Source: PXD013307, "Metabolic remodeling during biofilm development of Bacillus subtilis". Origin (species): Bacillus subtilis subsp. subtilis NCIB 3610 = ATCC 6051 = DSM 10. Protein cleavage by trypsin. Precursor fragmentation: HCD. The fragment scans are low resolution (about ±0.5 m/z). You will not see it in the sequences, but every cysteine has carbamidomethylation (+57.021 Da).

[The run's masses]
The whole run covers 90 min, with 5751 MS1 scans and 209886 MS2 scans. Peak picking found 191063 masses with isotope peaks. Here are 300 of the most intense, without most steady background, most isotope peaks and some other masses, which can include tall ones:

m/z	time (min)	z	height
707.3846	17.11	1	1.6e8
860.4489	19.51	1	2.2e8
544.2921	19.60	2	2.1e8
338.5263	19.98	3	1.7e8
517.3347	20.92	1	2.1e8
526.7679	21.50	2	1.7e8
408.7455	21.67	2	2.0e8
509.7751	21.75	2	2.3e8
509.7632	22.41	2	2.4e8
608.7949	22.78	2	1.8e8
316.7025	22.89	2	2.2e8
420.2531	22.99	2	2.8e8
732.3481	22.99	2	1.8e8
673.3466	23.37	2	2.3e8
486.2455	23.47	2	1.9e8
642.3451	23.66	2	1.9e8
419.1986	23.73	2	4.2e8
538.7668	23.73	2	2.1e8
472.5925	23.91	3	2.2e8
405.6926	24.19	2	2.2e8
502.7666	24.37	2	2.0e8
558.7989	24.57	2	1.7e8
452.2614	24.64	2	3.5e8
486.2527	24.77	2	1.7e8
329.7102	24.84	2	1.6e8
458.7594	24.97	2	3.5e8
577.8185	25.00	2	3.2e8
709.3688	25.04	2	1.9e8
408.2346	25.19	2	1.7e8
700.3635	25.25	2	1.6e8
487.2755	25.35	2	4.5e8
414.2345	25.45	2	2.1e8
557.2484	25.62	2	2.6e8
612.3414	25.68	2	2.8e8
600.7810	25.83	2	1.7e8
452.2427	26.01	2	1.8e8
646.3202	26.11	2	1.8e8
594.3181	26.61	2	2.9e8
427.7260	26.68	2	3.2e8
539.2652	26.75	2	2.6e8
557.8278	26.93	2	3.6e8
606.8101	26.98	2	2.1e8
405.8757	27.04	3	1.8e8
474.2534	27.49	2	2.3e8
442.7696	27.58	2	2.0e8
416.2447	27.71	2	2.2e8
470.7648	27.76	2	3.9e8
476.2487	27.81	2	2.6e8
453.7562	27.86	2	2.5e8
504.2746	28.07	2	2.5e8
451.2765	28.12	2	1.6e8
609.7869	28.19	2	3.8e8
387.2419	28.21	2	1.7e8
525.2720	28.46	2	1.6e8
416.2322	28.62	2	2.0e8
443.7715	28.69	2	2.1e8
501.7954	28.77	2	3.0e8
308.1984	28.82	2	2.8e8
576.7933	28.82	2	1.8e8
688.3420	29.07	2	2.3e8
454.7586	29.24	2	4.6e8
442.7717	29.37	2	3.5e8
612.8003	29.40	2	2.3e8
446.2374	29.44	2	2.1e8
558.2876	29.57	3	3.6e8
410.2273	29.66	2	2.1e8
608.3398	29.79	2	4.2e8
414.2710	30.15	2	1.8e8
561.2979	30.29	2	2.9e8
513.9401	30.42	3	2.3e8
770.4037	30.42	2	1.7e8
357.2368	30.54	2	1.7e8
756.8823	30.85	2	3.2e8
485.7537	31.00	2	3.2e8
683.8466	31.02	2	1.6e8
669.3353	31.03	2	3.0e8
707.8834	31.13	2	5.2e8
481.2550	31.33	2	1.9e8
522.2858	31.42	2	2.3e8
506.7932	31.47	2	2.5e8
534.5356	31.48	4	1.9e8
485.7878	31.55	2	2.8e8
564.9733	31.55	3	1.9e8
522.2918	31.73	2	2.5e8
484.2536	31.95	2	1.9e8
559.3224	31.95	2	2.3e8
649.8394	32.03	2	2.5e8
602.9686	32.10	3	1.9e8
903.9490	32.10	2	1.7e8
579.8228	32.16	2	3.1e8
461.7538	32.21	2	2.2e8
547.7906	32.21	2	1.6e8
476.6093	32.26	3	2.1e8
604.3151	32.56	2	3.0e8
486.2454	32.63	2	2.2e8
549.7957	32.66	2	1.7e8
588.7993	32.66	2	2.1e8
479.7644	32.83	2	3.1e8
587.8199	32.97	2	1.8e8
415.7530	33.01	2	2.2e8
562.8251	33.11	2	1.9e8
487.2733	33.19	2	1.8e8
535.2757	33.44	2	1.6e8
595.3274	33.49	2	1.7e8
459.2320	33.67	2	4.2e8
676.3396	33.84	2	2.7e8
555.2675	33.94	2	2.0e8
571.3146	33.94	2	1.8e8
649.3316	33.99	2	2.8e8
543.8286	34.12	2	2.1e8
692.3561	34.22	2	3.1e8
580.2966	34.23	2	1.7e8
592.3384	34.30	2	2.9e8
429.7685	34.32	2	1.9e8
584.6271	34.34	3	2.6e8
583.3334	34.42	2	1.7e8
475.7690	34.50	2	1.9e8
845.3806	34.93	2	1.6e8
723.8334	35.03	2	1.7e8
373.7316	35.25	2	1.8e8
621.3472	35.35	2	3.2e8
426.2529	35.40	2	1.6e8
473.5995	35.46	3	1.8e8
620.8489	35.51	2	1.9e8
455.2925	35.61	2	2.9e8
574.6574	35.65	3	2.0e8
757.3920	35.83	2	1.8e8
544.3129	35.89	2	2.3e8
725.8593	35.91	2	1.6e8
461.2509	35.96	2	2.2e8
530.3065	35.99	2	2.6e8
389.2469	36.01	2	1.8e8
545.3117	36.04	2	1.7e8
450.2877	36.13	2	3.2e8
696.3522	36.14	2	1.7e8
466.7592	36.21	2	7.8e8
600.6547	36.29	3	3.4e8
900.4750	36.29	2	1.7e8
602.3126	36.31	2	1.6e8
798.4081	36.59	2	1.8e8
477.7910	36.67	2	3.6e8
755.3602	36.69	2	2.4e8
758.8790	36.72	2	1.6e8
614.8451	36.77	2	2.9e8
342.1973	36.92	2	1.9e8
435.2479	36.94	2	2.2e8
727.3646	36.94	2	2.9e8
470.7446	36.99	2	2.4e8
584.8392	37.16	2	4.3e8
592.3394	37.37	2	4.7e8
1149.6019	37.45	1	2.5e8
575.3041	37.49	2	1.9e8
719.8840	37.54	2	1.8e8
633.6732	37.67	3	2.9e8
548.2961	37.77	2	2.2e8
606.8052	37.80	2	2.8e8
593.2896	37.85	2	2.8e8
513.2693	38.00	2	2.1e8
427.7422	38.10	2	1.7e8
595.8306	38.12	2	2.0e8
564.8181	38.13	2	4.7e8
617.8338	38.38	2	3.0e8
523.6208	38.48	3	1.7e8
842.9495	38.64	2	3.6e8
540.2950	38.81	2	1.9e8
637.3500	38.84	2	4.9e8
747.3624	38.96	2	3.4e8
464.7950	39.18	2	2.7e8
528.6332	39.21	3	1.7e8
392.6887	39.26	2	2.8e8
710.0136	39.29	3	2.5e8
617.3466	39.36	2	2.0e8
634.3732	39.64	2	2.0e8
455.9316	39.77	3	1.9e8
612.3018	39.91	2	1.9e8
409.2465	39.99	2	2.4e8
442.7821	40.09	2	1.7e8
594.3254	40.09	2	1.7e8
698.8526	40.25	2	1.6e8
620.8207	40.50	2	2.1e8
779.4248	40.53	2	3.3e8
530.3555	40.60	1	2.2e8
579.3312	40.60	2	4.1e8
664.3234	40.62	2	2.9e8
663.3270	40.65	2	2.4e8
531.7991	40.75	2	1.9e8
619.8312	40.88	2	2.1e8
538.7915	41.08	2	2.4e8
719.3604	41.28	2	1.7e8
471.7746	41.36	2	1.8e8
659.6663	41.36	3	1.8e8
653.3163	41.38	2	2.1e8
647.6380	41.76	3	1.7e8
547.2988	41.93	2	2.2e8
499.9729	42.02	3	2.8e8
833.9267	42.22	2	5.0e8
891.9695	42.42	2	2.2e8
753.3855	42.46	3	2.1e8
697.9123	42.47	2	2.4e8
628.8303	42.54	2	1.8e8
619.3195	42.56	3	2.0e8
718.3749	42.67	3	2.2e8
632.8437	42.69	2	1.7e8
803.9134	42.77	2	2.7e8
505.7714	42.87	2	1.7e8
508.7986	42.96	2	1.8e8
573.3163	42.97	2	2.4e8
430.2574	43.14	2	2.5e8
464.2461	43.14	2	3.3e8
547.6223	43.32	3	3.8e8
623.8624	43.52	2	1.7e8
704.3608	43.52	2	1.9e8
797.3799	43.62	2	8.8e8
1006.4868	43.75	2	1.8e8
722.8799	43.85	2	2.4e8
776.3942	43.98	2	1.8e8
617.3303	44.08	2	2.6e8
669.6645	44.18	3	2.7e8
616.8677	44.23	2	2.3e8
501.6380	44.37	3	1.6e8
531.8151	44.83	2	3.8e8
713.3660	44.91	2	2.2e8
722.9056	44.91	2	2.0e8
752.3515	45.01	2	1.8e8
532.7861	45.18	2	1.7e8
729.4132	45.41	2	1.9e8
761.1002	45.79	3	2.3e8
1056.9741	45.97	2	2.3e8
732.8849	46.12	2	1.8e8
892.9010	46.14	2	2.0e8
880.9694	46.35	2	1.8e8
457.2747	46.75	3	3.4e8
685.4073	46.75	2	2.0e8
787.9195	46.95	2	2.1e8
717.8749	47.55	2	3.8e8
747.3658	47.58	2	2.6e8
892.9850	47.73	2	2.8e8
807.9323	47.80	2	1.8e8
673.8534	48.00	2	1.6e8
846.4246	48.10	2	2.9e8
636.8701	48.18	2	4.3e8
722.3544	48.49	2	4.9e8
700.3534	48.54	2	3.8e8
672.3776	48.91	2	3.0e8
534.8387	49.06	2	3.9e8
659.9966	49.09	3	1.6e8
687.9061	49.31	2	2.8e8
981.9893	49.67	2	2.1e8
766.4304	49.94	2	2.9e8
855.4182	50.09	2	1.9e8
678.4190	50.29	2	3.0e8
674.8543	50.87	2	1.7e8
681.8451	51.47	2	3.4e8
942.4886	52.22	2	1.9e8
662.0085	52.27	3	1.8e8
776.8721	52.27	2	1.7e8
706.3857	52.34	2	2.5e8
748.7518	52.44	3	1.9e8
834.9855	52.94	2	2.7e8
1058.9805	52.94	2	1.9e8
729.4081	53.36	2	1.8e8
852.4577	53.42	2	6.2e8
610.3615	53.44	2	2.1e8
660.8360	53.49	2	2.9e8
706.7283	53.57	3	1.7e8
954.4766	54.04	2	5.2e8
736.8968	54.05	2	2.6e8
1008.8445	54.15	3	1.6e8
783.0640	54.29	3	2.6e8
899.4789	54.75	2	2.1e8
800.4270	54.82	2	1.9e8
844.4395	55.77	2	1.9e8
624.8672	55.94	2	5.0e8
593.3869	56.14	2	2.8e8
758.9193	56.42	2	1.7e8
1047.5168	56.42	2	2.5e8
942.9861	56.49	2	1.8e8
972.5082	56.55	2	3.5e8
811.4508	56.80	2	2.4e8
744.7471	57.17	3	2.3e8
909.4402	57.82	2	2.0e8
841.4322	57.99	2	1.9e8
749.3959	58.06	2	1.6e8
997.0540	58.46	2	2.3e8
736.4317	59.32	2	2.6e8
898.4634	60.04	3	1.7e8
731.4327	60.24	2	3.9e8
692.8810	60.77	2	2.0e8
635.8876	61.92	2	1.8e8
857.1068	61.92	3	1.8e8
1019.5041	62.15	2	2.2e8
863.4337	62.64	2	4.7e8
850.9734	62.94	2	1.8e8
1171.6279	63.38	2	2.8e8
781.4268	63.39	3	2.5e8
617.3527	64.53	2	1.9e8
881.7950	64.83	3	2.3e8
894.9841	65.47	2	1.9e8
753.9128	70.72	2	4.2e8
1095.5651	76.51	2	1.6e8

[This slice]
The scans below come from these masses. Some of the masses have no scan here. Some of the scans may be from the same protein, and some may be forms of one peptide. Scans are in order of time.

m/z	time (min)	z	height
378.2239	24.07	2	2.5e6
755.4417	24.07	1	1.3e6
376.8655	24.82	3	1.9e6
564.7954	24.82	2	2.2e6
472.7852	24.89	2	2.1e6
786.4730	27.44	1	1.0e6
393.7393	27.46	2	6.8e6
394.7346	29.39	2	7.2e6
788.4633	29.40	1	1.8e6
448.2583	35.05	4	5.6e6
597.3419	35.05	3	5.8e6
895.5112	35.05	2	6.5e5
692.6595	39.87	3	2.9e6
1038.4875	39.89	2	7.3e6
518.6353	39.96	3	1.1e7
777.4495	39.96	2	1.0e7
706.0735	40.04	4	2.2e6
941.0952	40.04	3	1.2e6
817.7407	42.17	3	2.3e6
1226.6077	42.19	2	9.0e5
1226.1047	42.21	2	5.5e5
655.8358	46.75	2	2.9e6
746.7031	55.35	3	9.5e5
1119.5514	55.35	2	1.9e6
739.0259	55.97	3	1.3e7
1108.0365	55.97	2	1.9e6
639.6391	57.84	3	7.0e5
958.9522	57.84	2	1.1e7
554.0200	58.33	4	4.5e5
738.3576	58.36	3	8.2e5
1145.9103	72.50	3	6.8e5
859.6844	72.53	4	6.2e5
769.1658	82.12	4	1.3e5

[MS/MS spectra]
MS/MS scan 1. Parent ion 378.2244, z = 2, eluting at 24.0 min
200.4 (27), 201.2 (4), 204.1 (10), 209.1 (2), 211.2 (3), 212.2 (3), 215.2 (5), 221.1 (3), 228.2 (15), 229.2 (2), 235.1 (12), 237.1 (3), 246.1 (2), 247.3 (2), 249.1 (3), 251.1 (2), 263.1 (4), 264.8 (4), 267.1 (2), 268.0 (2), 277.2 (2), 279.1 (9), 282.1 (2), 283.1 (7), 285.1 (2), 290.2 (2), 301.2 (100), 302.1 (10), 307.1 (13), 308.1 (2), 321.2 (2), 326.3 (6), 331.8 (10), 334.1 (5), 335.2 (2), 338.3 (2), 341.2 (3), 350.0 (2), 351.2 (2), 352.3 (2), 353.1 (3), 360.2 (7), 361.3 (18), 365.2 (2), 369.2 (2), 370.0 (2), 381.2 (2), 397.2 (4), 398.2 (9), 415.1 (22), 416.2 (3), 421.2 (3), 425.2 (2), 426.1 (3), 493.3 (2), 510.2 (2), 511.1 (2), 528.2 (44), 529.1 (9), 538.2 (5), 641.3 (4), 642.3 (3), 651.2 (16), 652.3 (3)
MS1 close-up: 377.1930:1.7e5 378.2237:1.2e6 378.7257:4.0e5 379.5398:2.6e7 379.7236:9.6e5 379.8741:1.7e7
Identified fragments: y2 +GK (204.1), y3 +P (301.2), y4 +N (415.1), y5 +L (528.2), y6 +I (641.3), b2 +NI (228.2), b3 +L (341.2), y3-H2O (283.1), y4-NH3 (398.2), b2-NH3 (211.2), y4 isotope (416.2), y5 isotope (529.1)
Sequence: NILNPGK
Confidence: 99%

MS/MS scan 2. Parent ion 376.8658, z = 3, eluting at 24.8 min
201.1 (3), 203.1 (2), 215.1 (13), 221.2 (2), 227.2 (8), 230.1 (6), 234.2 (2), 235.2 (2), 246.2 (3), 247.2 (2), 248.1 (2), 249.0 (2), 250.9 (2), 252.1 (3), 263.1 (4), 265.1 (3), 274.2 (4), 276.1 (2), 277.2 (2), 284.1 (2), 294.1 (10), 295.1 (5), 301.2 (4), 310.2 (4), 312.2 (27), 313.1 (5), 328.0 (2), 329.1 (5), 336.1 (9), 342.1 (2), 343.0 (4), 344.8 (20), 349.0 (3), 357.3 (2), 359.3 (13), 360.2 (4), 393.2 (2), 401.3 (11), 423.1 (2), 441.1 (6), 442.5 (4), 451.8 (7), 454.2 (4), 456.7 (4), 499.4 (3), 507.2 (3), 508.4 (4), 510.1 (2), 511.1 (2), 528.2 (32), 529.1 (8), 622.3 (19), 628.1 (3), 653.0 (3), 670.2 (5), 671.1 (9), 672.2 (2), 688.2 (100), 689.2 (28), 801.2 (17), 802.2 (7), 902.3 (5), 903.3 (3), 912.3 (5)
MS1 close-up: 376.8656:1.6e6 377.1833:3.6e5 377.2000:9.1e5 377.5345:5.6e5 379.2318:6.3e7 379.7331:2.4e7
Identified fragments: y2 +HR (312.2), y4 +SE (528.2), y5 +C (688.2), y6 +I (801.2), y6 2+ (401.3), y7 +T (902.3), b2 +IL (227.2), y2-H2O (294.1), y5-NH3 (671.1), b6 2+ or y5 2+ (344.8), y4 isotope (529.1), y5-NH3 isotope (672.2), y5 isotope (689.2), y6 isotope (802.2), y7 isotope (903.3)
Sequence: ILTICSEHR
Confidence: 99%

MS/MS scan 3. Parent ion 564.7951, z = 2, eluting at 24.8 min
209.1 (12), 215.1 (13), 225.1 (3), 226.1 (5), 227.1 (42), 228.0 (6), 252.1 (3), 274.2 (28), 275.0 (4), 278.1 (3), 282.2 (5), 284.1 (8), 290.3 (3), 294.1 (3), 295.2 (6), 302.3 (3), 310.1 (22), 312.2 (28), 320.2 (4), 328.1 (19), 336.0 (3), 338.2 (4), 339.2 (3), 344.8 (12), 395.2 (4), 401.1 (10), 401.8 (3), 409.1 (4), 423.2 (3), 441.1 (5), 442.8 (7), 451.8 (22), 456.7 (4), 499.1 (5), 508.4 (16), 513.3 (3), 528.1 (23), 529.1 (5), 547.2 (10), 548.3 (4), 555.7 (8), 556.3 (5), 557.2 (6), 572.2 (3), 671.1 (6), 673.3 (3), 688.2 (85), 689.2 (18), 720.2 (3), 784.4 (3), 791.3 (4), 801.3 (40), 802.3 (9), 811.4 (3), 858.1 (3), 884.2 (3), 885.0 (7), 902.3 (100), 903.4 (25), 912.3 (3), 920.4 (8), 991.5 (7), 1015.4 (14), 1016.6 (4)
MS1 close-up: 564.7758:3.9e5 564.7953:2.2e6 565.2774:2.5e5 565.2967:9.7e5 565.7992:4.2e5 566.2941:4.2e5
Same neutral mass as scan 2, at another charge and at about the same time. Shared peaks include scan 2's b2, y2, y4, y5, y6, y6 2+ and y7.
Identified fragments: y2 +HR (312.2), y4 +SE (528.1), y5 +C (688.2), y5 2+ (344.8), y6 +I (801.3), y6 2+ (401.1), y7 +T (902.3), y7 2+ (451.8), y8 +L (1015.4), y8 2+ (508.4), b2 +IL (227.1), b3 +T (328.1), y2-H2O (294.1), y7-H2O (884.2), b2-H2O (209.1), b3-H2O (310.1), parent-H2O 2+ (555.7), y4 isotope (529.1), y5 isotope (689.2), y6 isotope (802.3), y7 isotope (903.4), y8 isotope (1016.6)
Sequence: ILTICSEHR
Confidence: 99%

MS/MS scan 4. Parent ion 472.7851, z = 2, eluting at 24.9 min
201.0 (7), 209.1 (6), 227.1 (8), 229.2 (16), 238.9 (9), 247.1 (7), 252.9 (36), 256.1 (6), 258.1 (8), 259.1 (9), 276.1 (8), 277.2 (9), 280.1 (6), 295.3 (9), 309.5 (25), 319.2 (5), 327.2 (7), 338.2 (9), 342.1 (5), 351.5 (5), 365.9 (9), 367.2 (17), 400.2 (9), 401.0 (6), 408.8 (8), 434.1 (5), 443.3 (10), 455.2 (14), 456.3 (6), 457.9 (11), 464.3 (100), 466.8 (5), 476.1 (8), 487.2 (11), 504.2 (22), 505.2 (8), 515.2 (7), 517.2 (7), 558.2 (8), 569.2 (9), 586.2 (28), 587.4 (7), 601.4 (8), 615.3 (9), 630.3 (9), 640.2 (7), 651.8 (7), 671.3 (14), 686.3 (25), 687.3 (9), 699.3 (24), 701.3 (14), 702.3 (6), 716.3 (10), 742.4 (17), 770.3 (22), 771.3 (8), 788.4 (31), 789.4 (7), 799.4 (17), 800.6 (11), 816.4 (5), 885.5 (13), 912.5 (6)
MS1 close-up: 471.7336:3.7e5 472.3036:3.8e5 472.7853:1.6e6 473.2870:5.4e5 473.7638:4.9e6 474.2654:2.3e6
Identified fragments: y5 (517.2), y5 2+ (259.1), y6 +L (630.3), y7 +A (701.3), y8 +S (788.4), b5 (515.2), b6 +A (586.2), b7 +L (699.3), b8 +A (770.3), b2-NH3 (227.1), b6-NH3 (569.2), a4 (400.2), a5 (487.2), a6 (558.2), a7 (671.3), a8 (742.4), y7 isotope (702.3), y8 isotope (789.4)
Sequence: RSALSALAR
Confidence: 98%

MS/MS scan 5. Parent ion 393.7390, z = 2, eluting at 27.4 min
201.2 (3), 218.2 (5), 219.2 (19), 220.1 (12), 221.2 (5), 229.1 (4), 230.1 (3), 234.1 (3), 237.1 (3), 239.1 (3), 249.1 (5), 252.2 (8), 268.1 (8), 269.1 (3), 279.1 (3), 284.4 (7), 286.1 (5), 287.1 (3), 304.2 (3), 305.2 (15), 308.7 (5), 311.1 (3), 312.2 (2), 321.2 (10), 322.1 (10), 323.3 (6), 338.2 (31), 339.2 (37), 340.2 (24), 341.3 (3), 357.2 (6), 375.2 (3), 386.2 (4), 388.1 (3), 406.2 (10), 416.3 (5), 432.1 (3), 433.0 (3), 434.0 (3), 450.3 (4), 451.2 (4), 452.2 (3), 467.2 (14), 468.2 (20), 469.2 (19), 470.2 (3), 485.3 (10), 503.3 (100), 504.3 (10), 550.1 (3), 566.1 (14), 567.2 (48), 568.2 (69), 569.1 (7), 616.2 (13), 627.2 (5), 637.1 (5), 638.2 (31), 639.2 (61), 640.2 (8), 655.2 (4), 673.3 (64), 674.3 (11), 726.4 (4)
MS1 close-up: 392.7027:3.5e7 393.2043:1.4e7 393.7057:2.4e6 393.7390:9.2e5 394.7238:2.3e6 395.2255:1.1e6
Identified fragments: y2 +AK (218.2), y3 +S (305.2), y4 +T (406.2), y5 +P (503.3), y5 2+ (252.2), y6 +L (616.2), y7 +G (673.3), y4-H2O (388.1), y5-H2O (485.3), y7-H2O (655.2), y5 isotope (504.3), y7 isotope (674.3)
Sequence: IGLPTSAK
Confidence: 99%

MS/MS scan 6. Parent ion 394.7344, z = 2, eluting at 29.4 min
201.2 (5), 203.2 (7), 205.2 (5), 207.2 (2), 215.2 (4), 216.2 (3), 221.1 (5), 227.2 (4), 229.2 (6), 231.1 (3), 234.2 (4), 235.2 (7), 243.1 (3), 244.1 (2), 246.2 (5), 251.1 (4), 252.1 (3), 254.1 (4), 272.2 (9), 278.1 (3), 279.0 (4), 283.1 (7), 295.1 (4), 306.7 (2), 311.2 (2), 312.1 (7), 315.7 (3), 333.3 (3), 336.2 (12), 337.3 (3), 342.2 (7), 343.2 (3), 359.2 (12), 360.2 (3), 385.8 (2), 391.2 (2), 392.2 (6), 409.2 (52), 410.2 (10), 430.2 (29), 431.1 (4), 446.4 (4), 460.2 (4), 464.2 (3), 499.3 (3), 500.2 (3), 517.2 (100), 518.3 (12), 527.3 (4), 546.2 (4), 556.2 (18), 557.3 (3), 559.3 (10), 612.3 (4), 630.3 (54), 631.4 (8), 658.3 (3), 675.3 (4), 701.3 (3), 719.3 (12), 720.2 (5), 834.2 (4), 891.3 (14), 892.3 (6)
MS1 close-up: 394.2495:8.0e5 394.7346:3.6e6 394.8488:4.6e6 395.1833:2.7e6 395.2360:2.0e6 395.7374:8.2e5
Against scan 4, this peptide measures about 156.10 Da lighter. Shared peaks include scan 4's y5, y6 and y7.
Identified fragments: y2 +AR (246.2), y5 +SAL (517.2), y6 +L (630.3), y7 +A (701.3), b3 +SAL (272.2), y5-H2O (499.3), y6-H2O (612.3), b3-H2O (254.1), y3 or b4 (359.2), y4 or b5 (430.2), y5 isotope (518.3), y6 isotope (631.4)
Sequence: SALSALAR
Confidence: 99%

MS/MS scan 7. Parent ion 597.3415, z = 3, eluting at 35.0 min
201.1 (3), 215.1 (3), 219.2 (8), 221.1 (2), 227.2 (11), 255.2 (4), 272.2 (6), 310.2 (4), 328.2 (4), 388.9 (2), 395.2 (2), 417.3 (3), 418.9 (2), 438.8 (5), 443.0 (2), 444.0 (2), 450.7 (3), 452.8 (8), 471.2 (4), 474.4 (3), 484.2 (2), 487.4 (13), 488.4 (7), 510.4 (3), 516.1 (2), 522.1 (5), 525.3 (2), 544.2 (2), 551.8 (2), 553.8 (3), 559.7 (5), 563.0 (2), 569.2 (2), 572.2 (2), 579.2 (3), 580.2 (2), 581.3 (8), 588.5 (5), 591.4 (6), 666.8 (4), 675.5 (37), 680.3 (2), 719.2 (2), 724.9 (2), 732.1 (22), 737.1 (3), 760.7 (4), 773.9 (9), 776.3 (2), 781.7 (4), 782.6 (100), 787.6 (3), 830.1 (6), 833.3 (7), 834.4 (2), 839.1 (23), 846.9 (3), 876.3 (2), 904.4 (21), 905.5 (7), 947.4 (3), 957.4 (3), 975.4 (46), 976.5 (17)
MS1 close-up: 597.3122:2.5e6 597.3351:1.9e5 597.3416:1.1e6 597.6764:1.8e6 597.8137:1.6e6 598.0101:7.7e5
Relative to scan 3, this peptide measures about 661.43 Da heavier. The peaks in common include that scan's b2 and b3. Shifted by that mass, divided by the ion's charge: scan 3's y5 2+ to 675.5 (y11 2+ here), y6 2+ to 732.1 (y12 2+ here), y7 2+ to 782.6 (y13 2+ here), y8 2+ to 839.1 (y14 2+ here).
Identified fragments: y2 +PR (272.2), y5 +PIV (581.3), y6 +V (680.3), y8 2+ +HR (487.4), y9 2+ +E (551.8), y11 2+ +CS (675.5), y12 2+ +I (732.1), y13 2+ +T (782.6), y14 2+ +L (839.1), b2 +IL (227.2), b3 +T (328.2), y2-NH3 (255.2), b3-H2O (310.2), y13-NH3 2+ or y13-H2O 2+ (773.9)
Sequence: ILTICSEHRVPIVPR
Confidence: 99%

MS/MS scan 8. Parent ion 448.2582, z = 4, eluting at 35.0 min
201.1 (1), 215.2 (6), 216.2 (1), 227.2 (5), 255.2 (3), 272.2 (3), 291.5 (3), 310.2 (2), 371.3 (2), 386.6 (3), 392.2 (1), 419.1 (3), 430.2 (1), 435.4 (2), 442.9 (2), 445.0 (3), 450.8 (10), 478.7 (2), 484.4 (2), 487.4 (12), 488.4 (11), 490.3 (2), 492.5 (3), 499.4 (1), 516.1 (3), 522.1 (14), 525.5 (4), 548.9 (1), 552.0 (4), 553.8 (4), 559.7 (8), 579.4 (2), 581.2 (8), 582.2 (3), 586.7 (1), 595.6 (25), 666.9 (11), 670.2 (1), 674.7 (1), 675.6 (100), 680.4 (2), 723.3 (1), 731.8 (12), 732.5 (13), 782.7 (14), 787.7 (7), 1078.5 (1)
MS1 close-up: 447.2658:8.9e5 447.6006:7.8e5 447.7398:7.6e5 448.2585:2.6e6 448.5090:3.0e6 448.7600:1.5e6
Same neutral mass as scan 7, in a different charge state and at about the same time. Recurring here: scan 7's y2, y5, y6, y8 2+, y9 2+, y11 2+, y12 2+ and y13 2+.
Identified fragments: y2 +PR (272.2), y3 +V (371.3), y5 +PI (581.2), y5 2+ (291.5), y6 +V (680.4), y7 2+ +R (419.1), y8 2+ +H (487.4), y9 2+ +E (552.0), y10 2+ +S (595.6), y11 2+ +C (675.6), y11 3+ (450.8), y12 2+ +I (731.8), y13 2+ +T (782.7), y13 3+ (522.1), y14 3+ +L (559.7), b2 +IL (227.2), y2-NH3 (255.2), y5 isotope (582.2)
Sequence: ILTICSEHRVPIVPR
Confidence: 99%

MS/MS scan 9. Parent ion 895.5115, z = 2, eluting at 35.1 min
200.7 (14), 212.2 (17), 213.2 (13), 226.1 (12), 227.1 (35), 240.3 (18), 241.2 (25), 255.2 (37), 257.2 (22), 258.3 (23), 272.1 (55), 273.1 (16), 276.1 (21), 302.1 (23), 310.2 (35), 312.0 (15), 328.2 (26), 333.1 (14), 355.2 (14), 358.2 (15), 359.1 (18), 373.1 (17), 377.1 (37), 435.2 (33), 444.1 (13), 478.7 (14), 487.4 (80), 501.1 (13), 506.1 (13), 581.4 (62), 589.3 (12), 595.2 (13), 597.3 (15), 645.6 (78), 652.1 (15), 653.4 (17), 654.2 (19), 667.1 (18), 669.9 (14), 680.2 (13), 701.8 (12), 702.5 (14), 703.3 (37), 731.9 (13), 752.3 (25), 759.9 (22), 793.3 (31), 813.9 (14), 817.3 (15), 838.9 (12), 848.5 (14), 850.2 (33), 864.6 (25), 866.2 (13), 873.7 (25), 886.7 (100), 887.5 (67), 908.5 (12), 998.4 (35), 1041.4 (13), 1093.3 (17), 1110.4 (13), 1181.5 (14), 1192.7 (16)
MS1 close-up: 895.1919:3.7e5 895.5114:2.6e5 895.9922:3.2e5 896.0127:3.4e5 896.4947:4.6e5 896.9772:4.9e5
Same neutral mass as scan 8, at another charge and at about the same time. The peaks in common include that scan's b2, y2, y5, y6, y8 2+ and y12 2+.
Identified fragments: y2 +PR (272.1), y5 +PIV (581.4), y6 +V (680.2), y8 2+ +HR (487.4), y12 2+ (731.9), y14 2+ +LT (838.9), b2 +IL (227.1), b3 +T (328.2), b7 (817.3), b9 +HR (1110.4), b3-H2O (310.2), parent-H2O 2+ (886.7)
Sequence: ILTICSEHRVPIVPR
Confidence: 99%

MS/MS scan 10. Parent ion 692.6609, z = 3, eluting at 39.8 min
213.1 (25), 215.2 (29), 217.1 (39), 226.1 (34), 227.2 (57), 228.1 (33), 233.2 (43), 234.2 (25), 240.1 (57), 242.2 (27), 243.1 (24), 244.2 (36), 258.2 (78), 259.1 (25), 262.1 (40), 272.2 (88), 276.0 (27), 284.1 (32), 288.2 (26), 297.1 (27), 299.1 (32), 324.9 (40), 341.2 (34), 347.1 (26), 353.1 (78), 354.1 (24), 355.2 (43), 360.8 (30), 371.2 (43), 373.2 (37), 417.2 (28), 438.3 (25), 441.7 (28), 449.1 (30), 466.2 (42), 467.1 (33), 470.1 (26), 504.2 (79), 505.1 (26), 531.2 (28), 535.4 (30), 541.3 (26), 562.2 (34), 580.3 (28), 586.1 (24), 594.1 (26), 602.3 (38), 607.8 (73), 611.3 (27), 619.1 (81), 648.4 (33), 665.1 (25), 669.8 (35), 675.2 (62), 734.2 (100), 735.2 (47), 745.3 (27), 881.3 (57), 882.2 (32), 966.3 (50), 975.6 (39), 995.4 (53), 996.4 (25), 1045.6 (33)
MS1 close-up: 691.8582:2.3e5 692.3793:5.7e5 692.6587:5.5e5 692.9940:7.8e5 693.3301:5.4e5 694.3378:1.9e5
Identified fragments: y4 (417.2), y5 +S (504.2), y6 +D (619.1), y7 +D (734.2), y8 +F (881.3), y9 +N (995.4), y11 2+ +PE (611.3), b2 +EQ (258.2), b3 +L (371.2), b10 2+ (541.3), y5 isotope (505.1), y7 isotope (735.2), y8 isotope (882.2), y9 isotope (996.4)
Sequence: EQLIQVSGPENFDDSNAGR
Confidence: 99%

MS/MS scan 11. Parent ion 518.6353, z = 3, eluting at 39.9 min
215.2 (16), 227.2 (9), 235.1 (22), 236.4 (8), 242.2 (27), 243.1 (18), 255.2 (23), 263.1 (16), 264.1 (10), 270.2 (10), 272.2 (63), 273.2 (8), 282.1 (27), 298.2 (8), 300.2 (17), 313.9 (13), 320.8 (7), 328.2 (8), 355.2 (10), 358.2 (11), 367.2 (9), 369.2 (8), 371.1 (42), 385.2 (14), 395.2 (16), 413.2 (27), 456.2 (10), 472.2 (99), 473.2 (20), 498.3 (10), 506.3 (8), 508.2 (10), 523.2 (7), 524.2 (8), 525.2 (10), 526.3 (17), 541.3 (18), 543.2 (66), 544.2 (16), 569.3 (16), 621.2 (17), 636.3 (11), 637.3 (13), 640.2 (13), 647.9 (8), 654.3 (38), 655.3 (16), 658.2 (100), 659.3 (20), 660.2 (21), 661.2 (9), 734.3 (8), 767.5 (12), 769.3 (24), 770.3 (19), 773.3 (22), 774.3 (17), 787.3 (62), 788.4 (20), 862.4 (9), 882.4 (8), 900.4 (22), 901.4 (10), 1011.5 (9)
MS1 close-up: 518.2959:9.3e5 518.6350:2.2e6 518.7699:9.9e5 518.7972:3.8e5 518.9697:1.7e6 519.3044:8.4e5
Identified fragments: y2 +PR (272.2), y3 +V (371.1), y4 +T (472.2), y5 +A (543.2), y6 +D (658.2), y7 +E (787.3), y8 +L (900.4), b2 +LK (242.2), b5 +PTT (541.3), b6 +I (654.3), b7 +L (767.5), b9 +ED (1011.5), b9 2+ (506.3), y5-H2O (525.2), y5-NH3 (526.3), y6-H2O (640.2), y6-H2O 2+ (320.8), b5-H2O (523.2), b5-NH3 (524.2), b6-NH3 (637.3), y4 isotope (473.2), y5 isotope (544.2), b6 isotope (655.3), y6 isotope (659.3), y7 isotope (788.4), y8 isotope (901.4)
Sequence: LKPTTILEDATVPR
Confidence: 99%

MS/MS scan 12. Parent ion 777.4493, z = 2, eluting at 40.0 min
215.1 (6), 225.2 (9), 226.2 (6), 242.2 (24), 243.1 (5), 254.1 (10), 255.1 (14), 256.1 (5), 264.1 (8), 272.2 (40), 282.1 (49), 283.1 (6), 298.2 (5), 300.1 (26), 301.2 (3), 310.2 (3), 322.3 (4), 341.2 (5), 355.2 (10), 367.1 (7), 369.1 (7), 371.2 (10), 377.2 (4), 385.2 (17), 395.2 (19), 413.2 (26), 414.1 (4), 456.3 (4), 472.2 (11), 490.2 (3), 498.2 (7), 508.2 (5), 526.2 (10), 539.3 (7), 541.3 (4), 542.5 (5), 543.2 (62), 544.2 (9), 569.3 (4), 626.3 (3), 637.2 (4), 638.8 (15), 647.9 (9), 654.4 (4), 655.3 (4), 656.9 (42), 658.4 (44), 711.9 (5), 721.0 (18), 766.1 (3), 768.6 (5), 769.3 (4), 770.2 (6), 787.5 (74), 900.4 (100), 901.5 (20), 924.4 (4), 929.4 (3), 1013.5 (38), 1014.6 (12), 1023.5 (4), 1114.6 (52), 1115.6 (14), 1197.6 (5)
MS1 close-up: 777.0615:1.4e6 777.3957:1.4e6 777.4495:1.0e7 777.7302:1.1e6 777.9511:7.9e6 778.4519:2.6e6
The same neutral mass as scan 11, in a different charge state and at about the same time. Recurring here: scan 11's b6, y2, y3, y4, y5, y6, y7 and y8.
Identified fragments: y2 +PR (272.2), y3 +V (371.2), y4 +T (472.2), y5 +A (543.2), y6 +D (658.4), y7 +E (787.5), y8 +L (900.4), y9 +I (1013.5), y10 +T (1114.6), y12 2+ +PT (656.9), y13 2+ +K (721.0), b2 +LK (242.2), b5 +PTT (541.3), b6 +I (654.4), y2-H2O (254.1), y2-NH3 (255.1), y5-NH3 (526.2), y7-H2O (769.3), y7-H2O 2+ (385.2), y11-H2O (1197.6), y12-H2O 2+ (647.9), b2-NH3 (225.2), b3-NH3 (322.3), b6-NH3 (637.2), a6 (626.3), y5 isotope (544.2), y8 isotope (901.5), y9 isotope (1014.6), y10 isotope (1115.6)
Sequence: LKPTTILEDATVPR
Confidence: 99%

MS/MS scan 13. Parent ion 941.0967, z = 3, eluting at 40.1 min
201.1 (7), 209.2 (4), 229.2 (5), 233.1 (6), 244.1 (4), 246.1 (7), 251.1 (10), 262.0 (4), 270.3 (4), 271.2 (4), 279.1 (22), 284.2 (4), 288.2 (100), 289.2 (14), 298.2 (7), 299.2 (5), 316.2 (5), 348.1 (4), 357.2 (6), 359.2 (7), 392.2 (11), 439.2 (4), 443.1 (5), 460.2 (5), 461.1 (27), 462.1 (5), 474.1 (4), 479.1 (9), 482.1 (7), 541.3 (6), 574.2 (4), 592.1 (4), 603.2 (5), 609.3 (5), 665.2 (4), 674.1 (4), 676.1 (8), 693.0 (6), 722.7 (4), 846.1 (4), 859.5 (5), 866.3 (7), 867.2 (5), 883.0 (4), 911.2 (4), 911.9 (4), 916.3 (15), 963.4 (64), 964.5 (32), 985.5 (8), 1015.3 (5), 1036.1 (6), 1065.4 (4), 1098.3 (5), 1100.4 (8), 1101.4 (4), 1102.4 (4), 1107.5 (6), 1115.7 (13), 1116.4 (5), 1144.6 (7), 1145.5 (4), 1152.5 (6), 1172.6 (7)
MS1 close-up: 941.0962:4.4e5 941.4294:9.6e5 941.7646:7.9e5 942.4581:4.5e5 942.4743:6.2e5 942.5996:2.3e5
Identified fragments: y2 +IR (288.2), y7 (866.3), y8 +P (963.4), y9 +H (1100.4), y20 2+ (1115.7), b2 +YD (279.1), b3 +I (392.2), b4 +S (479.1), b5 +I (592.1), b4-H2O (461.1), b5-H2O (574.2), a2 (251.1), b4-H2O isotope (462.1), y8 isotope (964.5), y9 isotope (1101.4)
Sequence: YDISICTFGHAGDGNLHPTCTTDIR
Confidence: 90%

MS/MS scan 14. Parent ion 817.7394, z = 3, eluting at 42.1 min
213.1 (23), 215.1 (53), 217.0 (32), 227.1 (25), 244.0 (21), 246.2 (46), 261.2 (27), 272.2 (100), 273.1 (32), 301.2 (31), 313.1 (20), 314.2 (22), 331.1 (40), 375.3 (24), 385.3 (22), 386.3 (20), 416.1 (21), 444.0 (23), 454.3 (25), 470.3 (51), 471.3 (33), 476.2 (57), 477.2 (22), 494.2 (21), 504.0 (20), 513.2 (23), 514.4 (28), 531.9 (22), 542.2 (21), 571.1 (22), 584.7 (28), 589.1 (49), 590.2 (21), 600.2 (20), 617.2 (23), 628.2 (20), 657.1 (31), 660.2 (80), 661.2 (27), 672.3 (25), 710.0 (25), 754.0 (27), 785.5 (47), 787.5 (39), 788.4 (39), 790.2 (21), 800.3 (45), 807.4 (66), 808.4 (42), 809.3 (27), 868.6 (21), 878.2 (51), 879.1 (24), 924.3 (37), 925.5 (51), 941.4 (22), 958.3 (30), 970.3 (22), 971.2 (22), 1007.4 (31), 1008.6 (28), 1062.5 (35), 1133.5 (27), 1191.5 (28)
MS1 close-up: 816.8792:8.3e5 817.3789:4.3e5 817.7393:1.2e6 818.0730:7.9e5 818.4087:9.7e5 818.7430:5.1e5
Identified fragments: y2 +AR (246.2), y3 +E (375.3), y4 +T (476.2), y5 +L (589.1), y6 +A (660.2), y7 +F (807.4), y8 +A (878.2), y9 +E (1007.4), y21 2+ (1133.5), b3 +KGD (301.2), b7 (657.1), b8 +Q (785.5), b15 2+ (787.5), b12-H2O 2+ (584.7), y4 isotope (477.2), y5 isotope (590.2), y6 isotope (661.2), y7 isotope (808.4), y8 isotope (879.1)
Sequence: KGDAVSVQTAQTEEEAFALTEAR
Confidence: 99%

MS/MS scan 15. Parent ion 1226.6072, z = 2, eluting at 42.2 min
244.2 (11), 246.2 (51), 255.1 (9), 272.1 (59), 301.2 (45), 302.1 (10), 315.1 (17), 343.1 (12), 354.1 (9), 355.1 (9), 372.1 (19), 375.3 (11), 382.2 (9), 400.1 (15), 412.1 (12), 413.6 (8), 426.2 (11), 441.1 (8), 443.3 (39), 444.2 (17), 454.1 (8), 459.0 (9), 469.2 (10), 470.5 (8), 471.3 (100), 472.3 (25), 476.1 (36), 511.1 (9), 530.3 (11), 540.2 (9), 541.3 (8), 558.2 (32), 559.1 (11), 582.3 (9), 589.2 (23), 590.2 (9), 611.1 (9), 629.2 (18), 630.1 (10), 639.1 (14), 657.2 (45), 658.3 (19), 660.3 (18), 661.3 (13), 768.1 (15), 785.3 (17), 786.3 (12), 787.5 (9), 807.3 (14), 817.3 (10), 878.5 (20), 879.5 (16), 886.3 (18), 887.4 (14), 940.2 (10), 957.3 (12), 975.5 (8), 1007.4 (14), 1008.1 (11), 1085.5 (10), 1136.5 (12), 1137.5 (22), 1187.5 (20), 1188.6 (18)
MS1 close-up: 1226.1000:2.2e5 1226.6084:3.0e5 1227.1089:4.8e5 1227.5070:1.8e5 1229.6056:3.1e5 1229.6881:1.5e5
Identified fragments: y2 +AR (246.2), y3 +E (375.3), y4 +T (476.1), y5 +L (589.2), y6 +A (660.3), y7 +F (807.3), y8 +A (878.5), y9 +E (1007.4), y10 +E (1136.5), b3 +KGD (301.2), b4 +A (372.1), b5 +V (471.3), b6 +S (558.2), b7 +V (657.2), b8 +Q (785.3), b9 +T (886.3), b10 +A (957.3), b11 +Q (1085.5), b4-H2O (354.1), b4-NH3 (355.1), b5-NH3 (454.1), b6-H2O (540.2), b7-H2O (639.1), a5 (443.3), a6 (530.3), b5 isotope (472.3), b6 isotope (559.1), y5 isotope (590.2), b7 isotope (658.3)
Sequence: KGDAVSVQTAQTEEEAFALTEAR selected as M+1
Confidence: 99%

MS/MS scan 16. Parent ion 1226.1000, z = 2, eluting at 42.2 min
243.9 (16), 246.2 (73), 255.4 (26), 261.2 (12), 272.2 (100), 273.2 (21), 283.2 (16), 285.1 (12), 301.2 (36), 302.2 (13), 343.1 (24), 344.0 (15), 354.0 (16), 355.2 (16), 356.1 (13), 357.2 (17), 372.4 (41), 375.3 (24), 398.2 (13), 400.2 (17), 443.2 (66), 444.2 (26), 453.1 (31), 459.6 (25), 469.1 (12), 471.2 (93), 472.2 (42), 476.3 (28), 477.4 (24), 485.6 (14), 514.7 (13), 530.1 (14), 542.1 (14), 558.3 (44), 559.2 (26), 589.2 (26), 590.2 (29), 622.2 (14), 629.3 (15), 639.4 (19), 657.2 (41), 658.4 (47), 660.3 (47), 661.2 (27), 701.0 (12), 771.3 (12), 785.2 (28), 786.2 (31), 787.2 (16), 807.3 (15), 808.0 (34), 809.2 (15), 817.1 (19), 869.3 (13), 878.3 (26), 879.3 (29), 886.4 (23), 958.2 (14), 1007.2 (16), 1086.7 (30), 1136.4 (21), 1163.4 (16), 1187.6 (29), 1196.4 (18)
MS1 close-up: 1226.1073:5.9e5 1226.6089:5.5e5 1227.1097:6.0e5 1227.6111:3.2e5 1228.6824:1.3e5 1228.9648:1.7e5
Same neutral mass as scan 14, at another charge and at about the same time. The peaks in common include scan 14's b8, y2, y3, y4, y5, y6, y7 and y8.
Identified fragments: y2 +AR (246.2), y3 +E (375.3), y4 +T (476.3), y5 +L (589.2), y6 +A (660.3), y7 +F (807.3), y8 +A (878.3), y10 +EE (1136.4), b3 +KGD (301.2), b4 +A (372.4), b5 +V (471.2), b6 +S (558.3), b7 +V (657.2), b8 +Q (785.2), b9 +T (886.4), b13 2+ (658.4), y3-H2O (357.2), b3-H2O (283.2), b4-H2O (354.0), b4-NH3 (355.2), b5-H2O (453.1), b7-H2O (639.4), b9-NH3 (869.3), a5 (443.2), a7 (629.3)
Sequence: KGDAVSVQTAQTEEEAFALTEAR
Confidence: 99%

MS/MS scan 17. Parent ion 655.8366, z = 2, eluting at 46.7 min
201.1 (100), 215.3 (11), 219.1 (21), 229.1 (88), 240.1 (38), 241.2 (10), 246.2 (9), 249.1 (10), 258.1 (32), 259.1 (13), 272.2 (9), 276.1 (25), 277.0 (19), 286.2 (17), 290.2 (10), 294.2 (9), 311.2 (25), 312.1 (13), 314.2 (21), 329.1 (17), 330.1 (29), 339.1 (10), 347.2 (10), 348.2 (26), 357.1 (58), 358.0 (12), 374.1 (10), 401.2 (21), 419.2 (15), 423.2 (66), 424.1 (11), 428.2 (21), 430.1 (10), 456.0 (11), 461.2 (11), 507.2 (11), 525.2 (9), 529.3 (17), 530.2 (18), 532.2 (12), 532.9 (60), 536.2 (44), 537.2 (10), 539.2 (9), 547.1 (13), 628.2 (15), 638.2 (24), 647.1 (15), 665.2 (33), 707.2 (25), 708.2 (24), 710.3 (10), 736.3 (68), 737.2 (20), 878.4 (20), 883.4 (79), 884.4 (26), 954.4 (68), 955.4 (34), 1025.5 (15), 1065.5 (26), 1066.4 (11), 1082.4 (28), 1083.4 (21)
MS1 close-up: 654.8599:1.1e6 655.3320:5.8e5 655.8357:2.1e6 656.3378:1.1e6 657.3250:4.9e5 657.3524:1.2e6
Identified fragments: y2 +EK (276.1), y3 +F (423.2), y4 +I (536.2), y5 +E (665.2), y6 +A (736.3), y7 +F (883.4), y8 +A (954.4), y9 +Q (1082.4), b2 +VE (229.1), b3 +Q (357.1), b4 +A (428.2), y2-H2O (258.1), y9-NH3 (1065.5), b3-H2O (339.1), b6-H2O (628.2), a2 (201.1), a3 (329.1), b3 isotope (358.0), y3 isotope (424.1), y4 isotope (537.2), y6 isotope (737.2), y7 isotope (884.4), y8 isotope (955.4), y9-NH3 isotope (1066.4), y9 isotope (1083.4)
Sequence: VEQAFAEIFEK
Confidence: 99%

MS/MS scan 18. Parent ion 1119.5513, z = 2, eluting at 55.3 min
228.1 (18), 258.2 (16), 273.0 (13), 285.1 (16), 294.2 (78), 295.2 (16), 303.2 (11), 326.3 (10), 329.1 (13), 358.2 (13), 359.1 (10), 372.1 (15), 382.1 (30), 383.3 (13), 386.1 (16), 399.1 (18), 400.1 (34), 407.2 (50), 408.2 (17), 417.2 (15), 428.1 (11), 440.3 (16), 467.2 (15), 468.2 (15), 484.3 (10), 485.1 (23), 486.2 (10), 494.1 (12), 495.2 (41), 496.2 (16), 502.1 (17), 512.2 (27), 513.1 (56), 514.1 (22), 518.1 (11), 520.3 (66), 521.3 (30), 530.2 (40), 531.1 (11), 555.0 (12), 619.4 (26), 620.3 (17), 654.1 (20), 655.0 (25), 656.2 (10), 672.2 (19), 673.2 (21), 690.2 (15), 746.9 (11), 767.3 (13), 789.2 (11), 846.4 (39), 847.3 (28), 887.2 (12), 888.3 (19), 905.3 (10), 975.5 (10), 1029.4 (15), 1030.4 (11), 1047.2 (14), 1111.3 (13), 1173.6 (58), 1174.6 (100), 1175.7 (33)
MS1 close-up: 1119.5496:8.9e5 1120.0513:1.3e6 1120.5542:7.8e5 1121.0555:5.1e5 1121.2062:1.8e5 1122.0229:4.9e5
Identified fragments: y2 +FK (294.2), y3 +L (407.2), y4 +L (520.3), y5 +V (619.4), y8 +GGL (846.4), y9 +E (975.5), y11 +PT (1173.6), b4 (303.2), b5 +N (417.2), b6 +L (530.2), b7 +C (690.2), b10 +GGT (905.3), b4-H2O (285.1), b5-H2O (399.1), b5-NH3 (400.1), b6-H2O (512.2), b6-NH3 (513.1), b7-H2O (672.2), b7-NH3 (673.2), b10-NH3 (888.3), a6 (502.1), y3 isotope (408.2), b6-NH3 isotope (514.1), y4 isotope (521.3), b6 isotope (531.1)
Sequence: GSGTNLCGGTCPTEGGLVLLFK
Confidence: 99%

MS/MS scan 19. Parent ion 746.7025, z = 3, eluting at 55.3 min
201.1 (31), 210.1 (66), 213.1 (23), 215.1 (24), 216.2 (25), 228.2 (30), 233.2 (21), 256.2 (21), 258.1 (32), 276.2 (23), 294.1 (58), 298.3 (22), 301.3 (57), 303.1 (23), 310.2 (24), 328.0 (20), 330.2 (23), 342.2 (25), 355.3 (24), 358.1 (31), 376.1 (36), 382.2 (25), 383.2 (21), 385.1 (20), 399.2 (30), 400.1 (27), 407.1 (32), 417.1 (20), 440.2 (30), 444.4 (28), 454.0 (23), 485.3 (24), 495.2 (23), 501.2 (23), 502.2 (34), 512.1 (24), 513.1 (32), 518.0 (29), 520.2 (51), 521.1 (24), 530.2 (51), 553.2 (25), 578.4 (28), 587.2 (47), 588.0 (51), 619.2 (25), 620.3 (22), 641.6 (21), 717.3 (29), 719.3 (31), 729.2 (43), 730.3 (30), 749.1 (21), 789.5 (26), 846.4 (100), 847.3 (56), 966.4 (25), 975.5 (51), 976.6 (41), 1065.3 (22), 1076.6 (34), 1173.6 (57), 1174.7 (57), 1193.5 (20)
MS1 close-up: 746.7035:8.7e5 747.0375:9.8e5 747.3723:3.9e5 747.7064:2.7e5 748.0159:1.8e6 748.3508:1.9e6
The same neutral mass as scan 18, in a different charge state and at about the same time. Recurring here: scan 18's b6, y2, y3, y4, y5, y8, y9 and y11.
Identified fragments: y2 +FK (294.1), y3 +L (407.1), y4 +L (520.2), y5 +V (619.2), y5 2+ (310.2), y7 +GL (789.5), y8 +G (846.4), y9 +E (975.5), y10 +T (1076.6), y11 +P (1173.6), y11 2+ (587.2), b4 (303.1), b5 +N (417.1), b6 +L (530.2), b11 (1065.3), y2-H2O (276.2), y4-H2O (502.2), y11-H2O 2+ (578.4), b5-H2O (399.2), b6-H2O (512.1), b6-NH3 (513.1), b8-H2O (729.2), y4 isotope (521.1), y8 isotope (847.3), y9 isotope (976.6)
Sequence: GSGTNLCGGTCPTEGGLVLLFK
Confidence: 99%

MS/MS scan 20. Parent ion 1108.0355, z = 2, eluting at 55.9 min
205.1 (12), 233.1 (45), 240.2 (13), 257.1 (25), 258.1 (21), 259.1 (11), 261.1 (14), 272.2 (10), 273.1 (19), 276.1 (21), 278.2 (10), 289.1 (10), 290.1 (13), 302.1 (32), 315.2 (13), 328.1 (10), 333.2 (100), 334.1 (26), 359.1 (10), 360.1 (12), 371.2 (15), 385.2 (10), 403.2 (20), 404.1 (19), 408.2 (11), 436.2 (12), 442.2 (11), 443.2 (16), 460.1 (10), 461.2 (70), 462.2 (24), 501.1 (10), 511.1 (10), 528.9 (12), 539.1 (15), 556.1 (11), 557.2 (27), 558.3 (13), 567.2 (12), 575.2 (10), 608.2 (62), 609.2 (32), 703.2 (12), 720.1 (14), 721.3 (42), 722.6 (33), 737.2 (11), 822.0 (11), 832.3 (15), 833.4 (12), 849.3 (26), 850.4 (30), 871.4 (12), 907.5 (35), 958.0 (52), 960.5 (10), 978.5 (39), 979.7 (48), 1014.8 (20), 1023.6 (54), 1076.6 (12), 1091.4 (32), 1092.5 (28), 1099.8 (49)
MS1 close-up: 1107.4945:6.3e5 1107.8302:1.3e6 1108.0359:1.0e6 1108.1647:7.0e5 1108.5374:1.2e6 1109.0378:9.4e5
Identified fragments: y2 +EK (276.1), y3 +G (333.2), y4 +K (461.2), y5 +F (608.2), y6 +L (721.3), y8 +EQ (978.5), y9 +I (1091.4), b3 +GIM (302.1), b4 +T (403.2), b5 +G (460.1), b7 +NY (737.2), y4-H2O (443.2), b4-H2O (385.2), b5-H2O (442.2), b6-H2O (556.1), b6-NH3 (557.2), b8-NH3 (849.3), y4 isotope (462.2), b6-NH3 isotope (558.3), y5 isotope (609.2), y9 isotope (1092.5)
Sequence: GIMTGNYEEEIEQLFKGEK
Confidence: 99%

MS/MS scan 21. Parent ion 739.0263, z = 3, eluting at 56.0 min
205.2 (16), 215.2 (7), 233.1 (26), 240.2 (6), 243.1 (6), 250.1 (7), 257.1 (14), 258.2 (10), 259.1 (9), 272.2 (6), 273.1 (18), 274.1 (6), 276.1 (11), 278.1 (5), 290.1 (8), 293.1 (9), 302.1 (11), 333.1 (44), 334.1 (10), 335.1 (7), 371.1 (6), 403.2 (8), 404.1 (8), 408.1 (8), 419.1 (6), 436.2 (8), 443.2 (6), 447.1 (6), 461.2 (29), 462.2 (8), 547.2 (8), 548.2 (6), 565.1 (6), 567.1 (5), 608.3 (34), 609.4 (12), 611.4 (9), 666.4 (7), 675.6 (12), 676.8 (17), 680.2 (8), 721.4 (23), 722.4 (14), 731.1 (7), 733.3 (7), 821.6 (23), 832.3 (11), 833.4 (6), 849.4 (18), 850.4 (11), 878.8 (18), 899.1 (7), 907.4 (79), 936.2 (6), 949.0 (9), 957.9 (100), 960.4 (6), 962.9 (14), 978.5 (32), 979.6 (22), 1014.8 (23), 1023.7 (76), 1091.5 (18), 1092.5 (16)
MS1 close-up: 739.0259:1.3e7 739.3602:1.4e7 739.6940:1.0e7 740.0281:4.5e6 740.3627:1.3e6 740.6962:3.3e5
The same neutral mass as scan 20, at another charge and at about the same time. Shared peaks include that scan's b4, y2, y3, y4, y5, y6, y8 and y9.
Identified fragments: y2 +EK (276.1), y3 +G (333.1), y4 +K (461.2), y5 +F (608.3), y6 +L (721.4), y7 +Q (849.4), y8 +E (978.5), y9 +I (1091.5), y13 2+ (821.6), y14 2+ +N (878.8), y15 2+ +G (907.4), y16 2+ +T (957.9), b3 +GIM (302.1), b4 +T (403.2), y7-NH3 (832.3), y8-H2O (960.4), y11-H2O 2+ (666.4), y4 isotope (462.2), y5 isotope (609.4), y6 isotope (722.4), y7-NH3 isotope (833.4), y7 isotope (850.4), y8 isotope (979.6), y9 isotope (1092.5)
Sequence: GIMTGNYEEEIEQLFKGEK
Confidence: 99%

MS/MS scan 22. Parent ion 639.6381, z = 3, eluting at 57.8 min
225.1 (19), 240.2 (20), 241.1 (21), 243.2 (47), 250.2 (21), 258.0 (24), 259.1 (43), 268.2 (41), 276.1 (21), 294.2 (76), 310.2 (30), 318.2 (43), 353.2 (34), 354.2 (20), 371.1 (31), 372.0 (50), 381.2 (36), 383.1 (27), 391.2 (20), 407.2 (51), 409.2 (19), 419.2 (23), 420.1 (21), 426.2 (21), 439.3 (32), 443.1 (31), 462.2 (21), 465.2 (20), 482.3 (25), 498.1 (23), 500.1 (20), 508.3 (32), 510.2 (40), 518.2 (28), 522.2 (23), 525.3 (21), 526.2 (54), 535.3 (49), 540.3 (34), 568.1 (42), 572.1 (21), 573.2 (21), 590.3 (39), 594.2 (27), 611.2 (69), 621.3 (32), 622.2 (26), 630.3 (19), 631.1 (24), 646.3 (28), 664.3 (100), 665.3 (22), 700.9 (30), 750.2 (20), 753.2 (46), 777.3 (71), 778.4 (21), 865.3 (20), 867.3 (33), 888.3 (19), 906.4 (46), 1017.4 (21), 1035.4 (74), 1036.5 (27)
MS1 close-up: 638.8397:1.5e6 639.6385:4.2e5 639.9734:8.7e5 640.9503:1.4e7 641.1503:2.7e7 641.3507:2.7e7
Identified fragments: y2 +FK (294.2), y3 +L (407.2), y4 +Q (535.3), y4 2+ (268.2), y5 +E (664.3), y6 +I (777.3), y7 +E (906.4), y8 +E (1035.4), b3 +GIM[Oxidation] (318.2), b4 +T (419.2), b6 +GN (590.3), b7 +Y (753.2), y2-H2O (276.1), y5-H2O (646.3), b6-H2O (572.1), a4 (391.2), y8 2+ or y4-NH3 (518.2), y5 isotope (665.3), y6 isotope (778.4), y8 isotope (1036.5)
Sequence: GIM[Oxidation]TGNYEEEIEQLFK
Confidence: 99%

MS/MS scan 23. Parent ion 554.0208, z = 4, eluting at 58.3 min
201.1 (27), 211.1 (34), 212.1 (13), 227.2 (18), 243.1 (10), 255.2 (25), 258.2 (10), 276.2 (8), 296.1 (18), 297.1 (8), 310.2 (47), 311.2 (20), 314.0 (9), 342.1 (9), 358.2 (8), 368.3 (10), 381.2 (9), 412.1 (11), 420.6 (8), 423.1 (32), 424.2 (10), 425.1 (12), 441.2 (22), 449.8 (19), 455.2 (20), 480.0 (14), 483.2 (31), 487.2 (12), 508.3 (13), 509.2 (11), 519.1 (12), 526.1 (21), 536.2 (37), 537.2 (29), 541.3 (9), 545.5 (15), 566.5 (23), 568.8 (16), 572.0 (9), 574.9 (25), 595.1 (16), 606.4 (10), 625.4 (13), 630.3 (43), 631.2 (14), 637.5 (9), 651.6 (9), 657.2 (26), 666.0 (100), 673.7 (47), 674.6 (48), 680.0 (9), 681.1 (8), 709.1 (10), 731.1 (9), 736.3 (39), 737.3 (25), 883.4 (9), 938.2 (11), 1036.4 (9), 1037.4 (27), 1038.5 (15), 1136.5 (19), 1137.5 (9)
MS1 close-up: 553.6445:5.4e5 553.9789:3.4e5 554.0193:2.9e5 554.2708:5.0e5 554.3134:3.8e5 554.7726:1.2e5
Relative to scan 17, the neutral mass is about 902.40 Da heavier. The peaks in common include that scan's y2, y3, y4, y6 and y7.
Identified fragments: y2 +EK (276.2), y3 +F (423.1), y4 +I (536.2), y6 +AE (736.3), y7 +F (883.4), y10 2+ +EQA (606.4), b2 +NK (243.1), b3 +D (358.2), b4 +E (487.2), b9 2+ (566.5), b10 2+ +Q (630.3), b11 2+ +A (666.0), y3 isotope (424.2)
Sequence: NKDEMERVEQAFAEIFEK
Confidence: 99%

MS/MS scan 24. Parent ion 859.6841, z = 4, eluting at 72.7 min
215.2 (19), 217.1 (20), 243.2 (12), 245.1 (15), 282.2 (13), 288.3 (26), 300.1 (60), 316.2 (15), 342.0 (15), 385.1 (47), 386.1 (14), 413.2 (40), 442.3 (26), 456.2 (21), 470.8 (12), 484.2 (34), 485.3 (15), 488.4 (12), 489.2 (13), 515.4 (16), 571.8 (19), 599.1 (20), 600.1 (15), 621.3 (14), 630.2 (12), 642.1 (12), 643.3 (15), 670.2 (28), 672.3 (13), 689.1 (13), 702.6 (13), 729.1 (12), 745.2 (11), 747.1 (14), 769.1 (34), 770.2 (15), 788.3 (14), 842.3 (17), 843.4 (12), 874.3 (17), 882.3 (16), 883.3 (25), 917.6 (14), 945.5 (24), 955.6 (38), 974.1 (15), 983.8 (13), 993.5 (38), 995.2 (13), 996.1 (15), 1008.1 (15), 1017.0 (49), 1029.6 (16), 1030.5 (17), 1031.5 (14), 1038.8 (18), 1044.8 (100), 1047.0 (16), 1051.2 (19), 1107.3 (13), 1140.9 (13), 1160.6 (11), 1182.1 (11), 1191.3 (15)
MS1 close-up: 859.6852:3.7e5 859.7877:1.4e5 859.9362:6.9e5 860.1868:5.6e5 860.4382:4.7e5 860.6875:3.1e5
Identified fragments: y3 +LGV (288.3), y9 (788.3), b3 +PSD (300.1), b4 +I (413.2), b5 +A (484.2), b7 +DA (670.2), b8 +V (769.1), b9 +L (882.3), b10 +F (1029.6), b8 2+ or a4 (385.1), b6 or y17 3+ (599.1), b5 isotope (485.3), b8 isotope (770.2)
Sequence: PSDIADAVLFLVSGQAGHITMHNLCVDGGATLGV
Confidence: 90%

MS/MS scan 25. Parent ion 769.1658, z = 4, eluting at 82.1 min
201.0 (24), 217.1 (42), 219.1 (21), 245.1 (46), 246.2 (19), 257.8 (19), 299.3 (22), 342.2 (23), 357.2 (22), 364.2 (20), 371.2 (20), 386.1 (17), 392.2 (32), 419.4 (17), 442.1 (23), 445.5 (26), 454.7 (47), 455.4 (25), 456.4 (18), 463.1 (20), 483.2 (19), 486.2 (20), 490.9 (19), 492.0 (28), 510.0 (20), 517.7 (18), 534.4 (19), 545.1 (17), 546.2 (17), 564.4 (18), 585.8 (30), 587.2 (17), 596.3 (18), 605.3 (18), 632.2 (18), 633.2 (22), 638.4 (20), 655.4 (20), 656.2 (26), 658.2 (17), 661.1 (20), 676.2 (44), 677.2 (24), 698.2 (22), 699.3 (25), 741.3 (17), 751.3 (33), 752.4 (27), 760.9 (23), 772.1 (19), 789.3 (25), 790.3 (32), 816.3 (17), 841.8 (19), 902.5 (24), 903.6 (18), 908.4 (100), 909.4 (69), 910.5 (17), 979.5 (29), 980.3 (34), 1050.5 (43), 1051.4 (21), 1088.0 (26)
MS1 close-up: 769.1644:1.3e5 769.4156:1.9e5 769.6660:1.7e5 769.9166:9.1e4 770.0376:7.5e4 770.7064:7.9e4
Identified fragments: y4 (510.0), y6 +ST (698.2), y8 +PL (908.4), y8 2+ (454.7), y9 +A (979.5), y10 +A (1050.5), b6 (605.3), b7 +A (676.2), b8 +I (789.3), b9 +L (902.5), b6-H2O (587.2), b7-H2O (658.2), b7 isotope (677.2), y8 isotope (909.4), y10 isotope (1051.4)
Sequence: IGTYGLAILANAFDIPFFVAAPLSTFDTK
Confidence: 90%

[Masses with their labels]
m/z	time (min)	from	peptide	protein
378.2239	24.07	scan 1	NILNPGK	glcD
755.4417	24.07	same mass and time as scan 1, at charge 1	NILNPGK	glcD
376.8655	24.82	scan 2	ILTICSEHR	glcD
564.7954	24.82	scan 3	ILTICSEHR	glcD
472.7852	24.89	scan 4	RSALSALAR	glcD
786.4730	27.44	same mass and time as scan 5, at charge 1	IGLPTSAK	glcD
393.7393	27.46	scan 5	IGLPTSAK	glcD
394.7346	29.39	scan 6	SALSALAR	glcD
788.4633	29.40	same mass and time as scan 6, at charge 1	SALSALAR	glcD
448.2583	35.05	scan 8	ILTICSEHRVPIVPR	glcD
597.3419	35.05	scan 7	ILTICSEHRVPIVPR	glcD
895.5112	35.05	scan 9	ILTICSEHRVPIVPR	glcD
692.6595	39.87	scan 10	EQLIQVSGPENFDDSNAGR	glcD
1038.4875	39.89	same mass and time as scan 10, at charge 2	EQLIQVSGPENFDDSNAGR	glcD
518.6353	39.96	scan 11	LKPTTILEDATVPR	glcD
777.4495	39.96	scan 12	LKPTTILEDATVPR	glcD
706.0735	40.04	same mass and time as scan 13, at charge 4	YDISICTFGHAGDGNLHPTCTTDIR	glcD
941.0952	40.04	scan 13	YDISICTFGHAGDGNLHPTCTTDIR	glcD
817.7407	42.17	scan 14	KGDAVSVQTAQTEEEAFALTEAR	glcD
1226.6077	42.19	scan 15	KGDAVSVQTAQTEEEAFALTEAR selected as M+1	glcD
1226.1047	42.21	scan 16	KGDAVSVQTAQTEEEAFALTEAR	glcD
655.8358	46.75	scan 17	VEQAFAEIFEK	glcD
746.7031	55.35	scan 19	GSGTNLCGGTCPTEGGLVLLFK	glcD
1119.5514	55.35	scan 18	GSGTNLCGGTCPTEGGLVLLFK	glcD
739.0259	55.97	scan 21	GIMTGNYEEEIEQLFKGEK	mtnA
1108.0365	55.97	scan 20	GIMTGNYEEEIEQLFKGEK	mtnA
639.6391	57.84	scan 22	GIM[Oxidation]TGNYEEEIEQLFK	mtnA
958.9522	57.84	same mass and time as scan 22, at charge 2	GIM[Oxidation]TGNYEEEIEQLFK	mtnA
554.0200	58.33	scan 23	NKDEMERVEQAFAEIFEK	glcD
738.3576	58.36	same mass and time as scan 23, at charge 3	NKDEMERVEQAFAEIFEK	glcD
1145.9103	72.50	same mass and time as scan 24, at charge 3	PSDIADAVLFLVSGQAGHITMHNLCVDGGATLGV	dhbA
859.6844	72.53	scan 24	PSDIADAVLFLVSGQAGHITMHNLCVDGGATLGV	dhbA
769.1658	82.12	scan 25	IGTYGLAILANAFDIPFFVAAPLSTFDTK	mtnA

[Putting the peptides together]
- Scans 1, 2, 3, 4, 5, 6, 7, 8, 9, 10, 11, 12, 13, 14, 15, 16, 17, 18, 19 and 23: 13 peptides of Glycolate oxidase subunit GlcD (glcD, P94535). These scans cover residues 8-26, 56-92, 267-274, 301-346, 363-405 and 450-456 of its 470 residues.
- Scans 20, 21, 22 and 25: 3 peptides of Methylthioribose-1-phosphate isomerase (mtnA, O31662). These scans cover residues 252-280 and 333-351 of its 353 residues.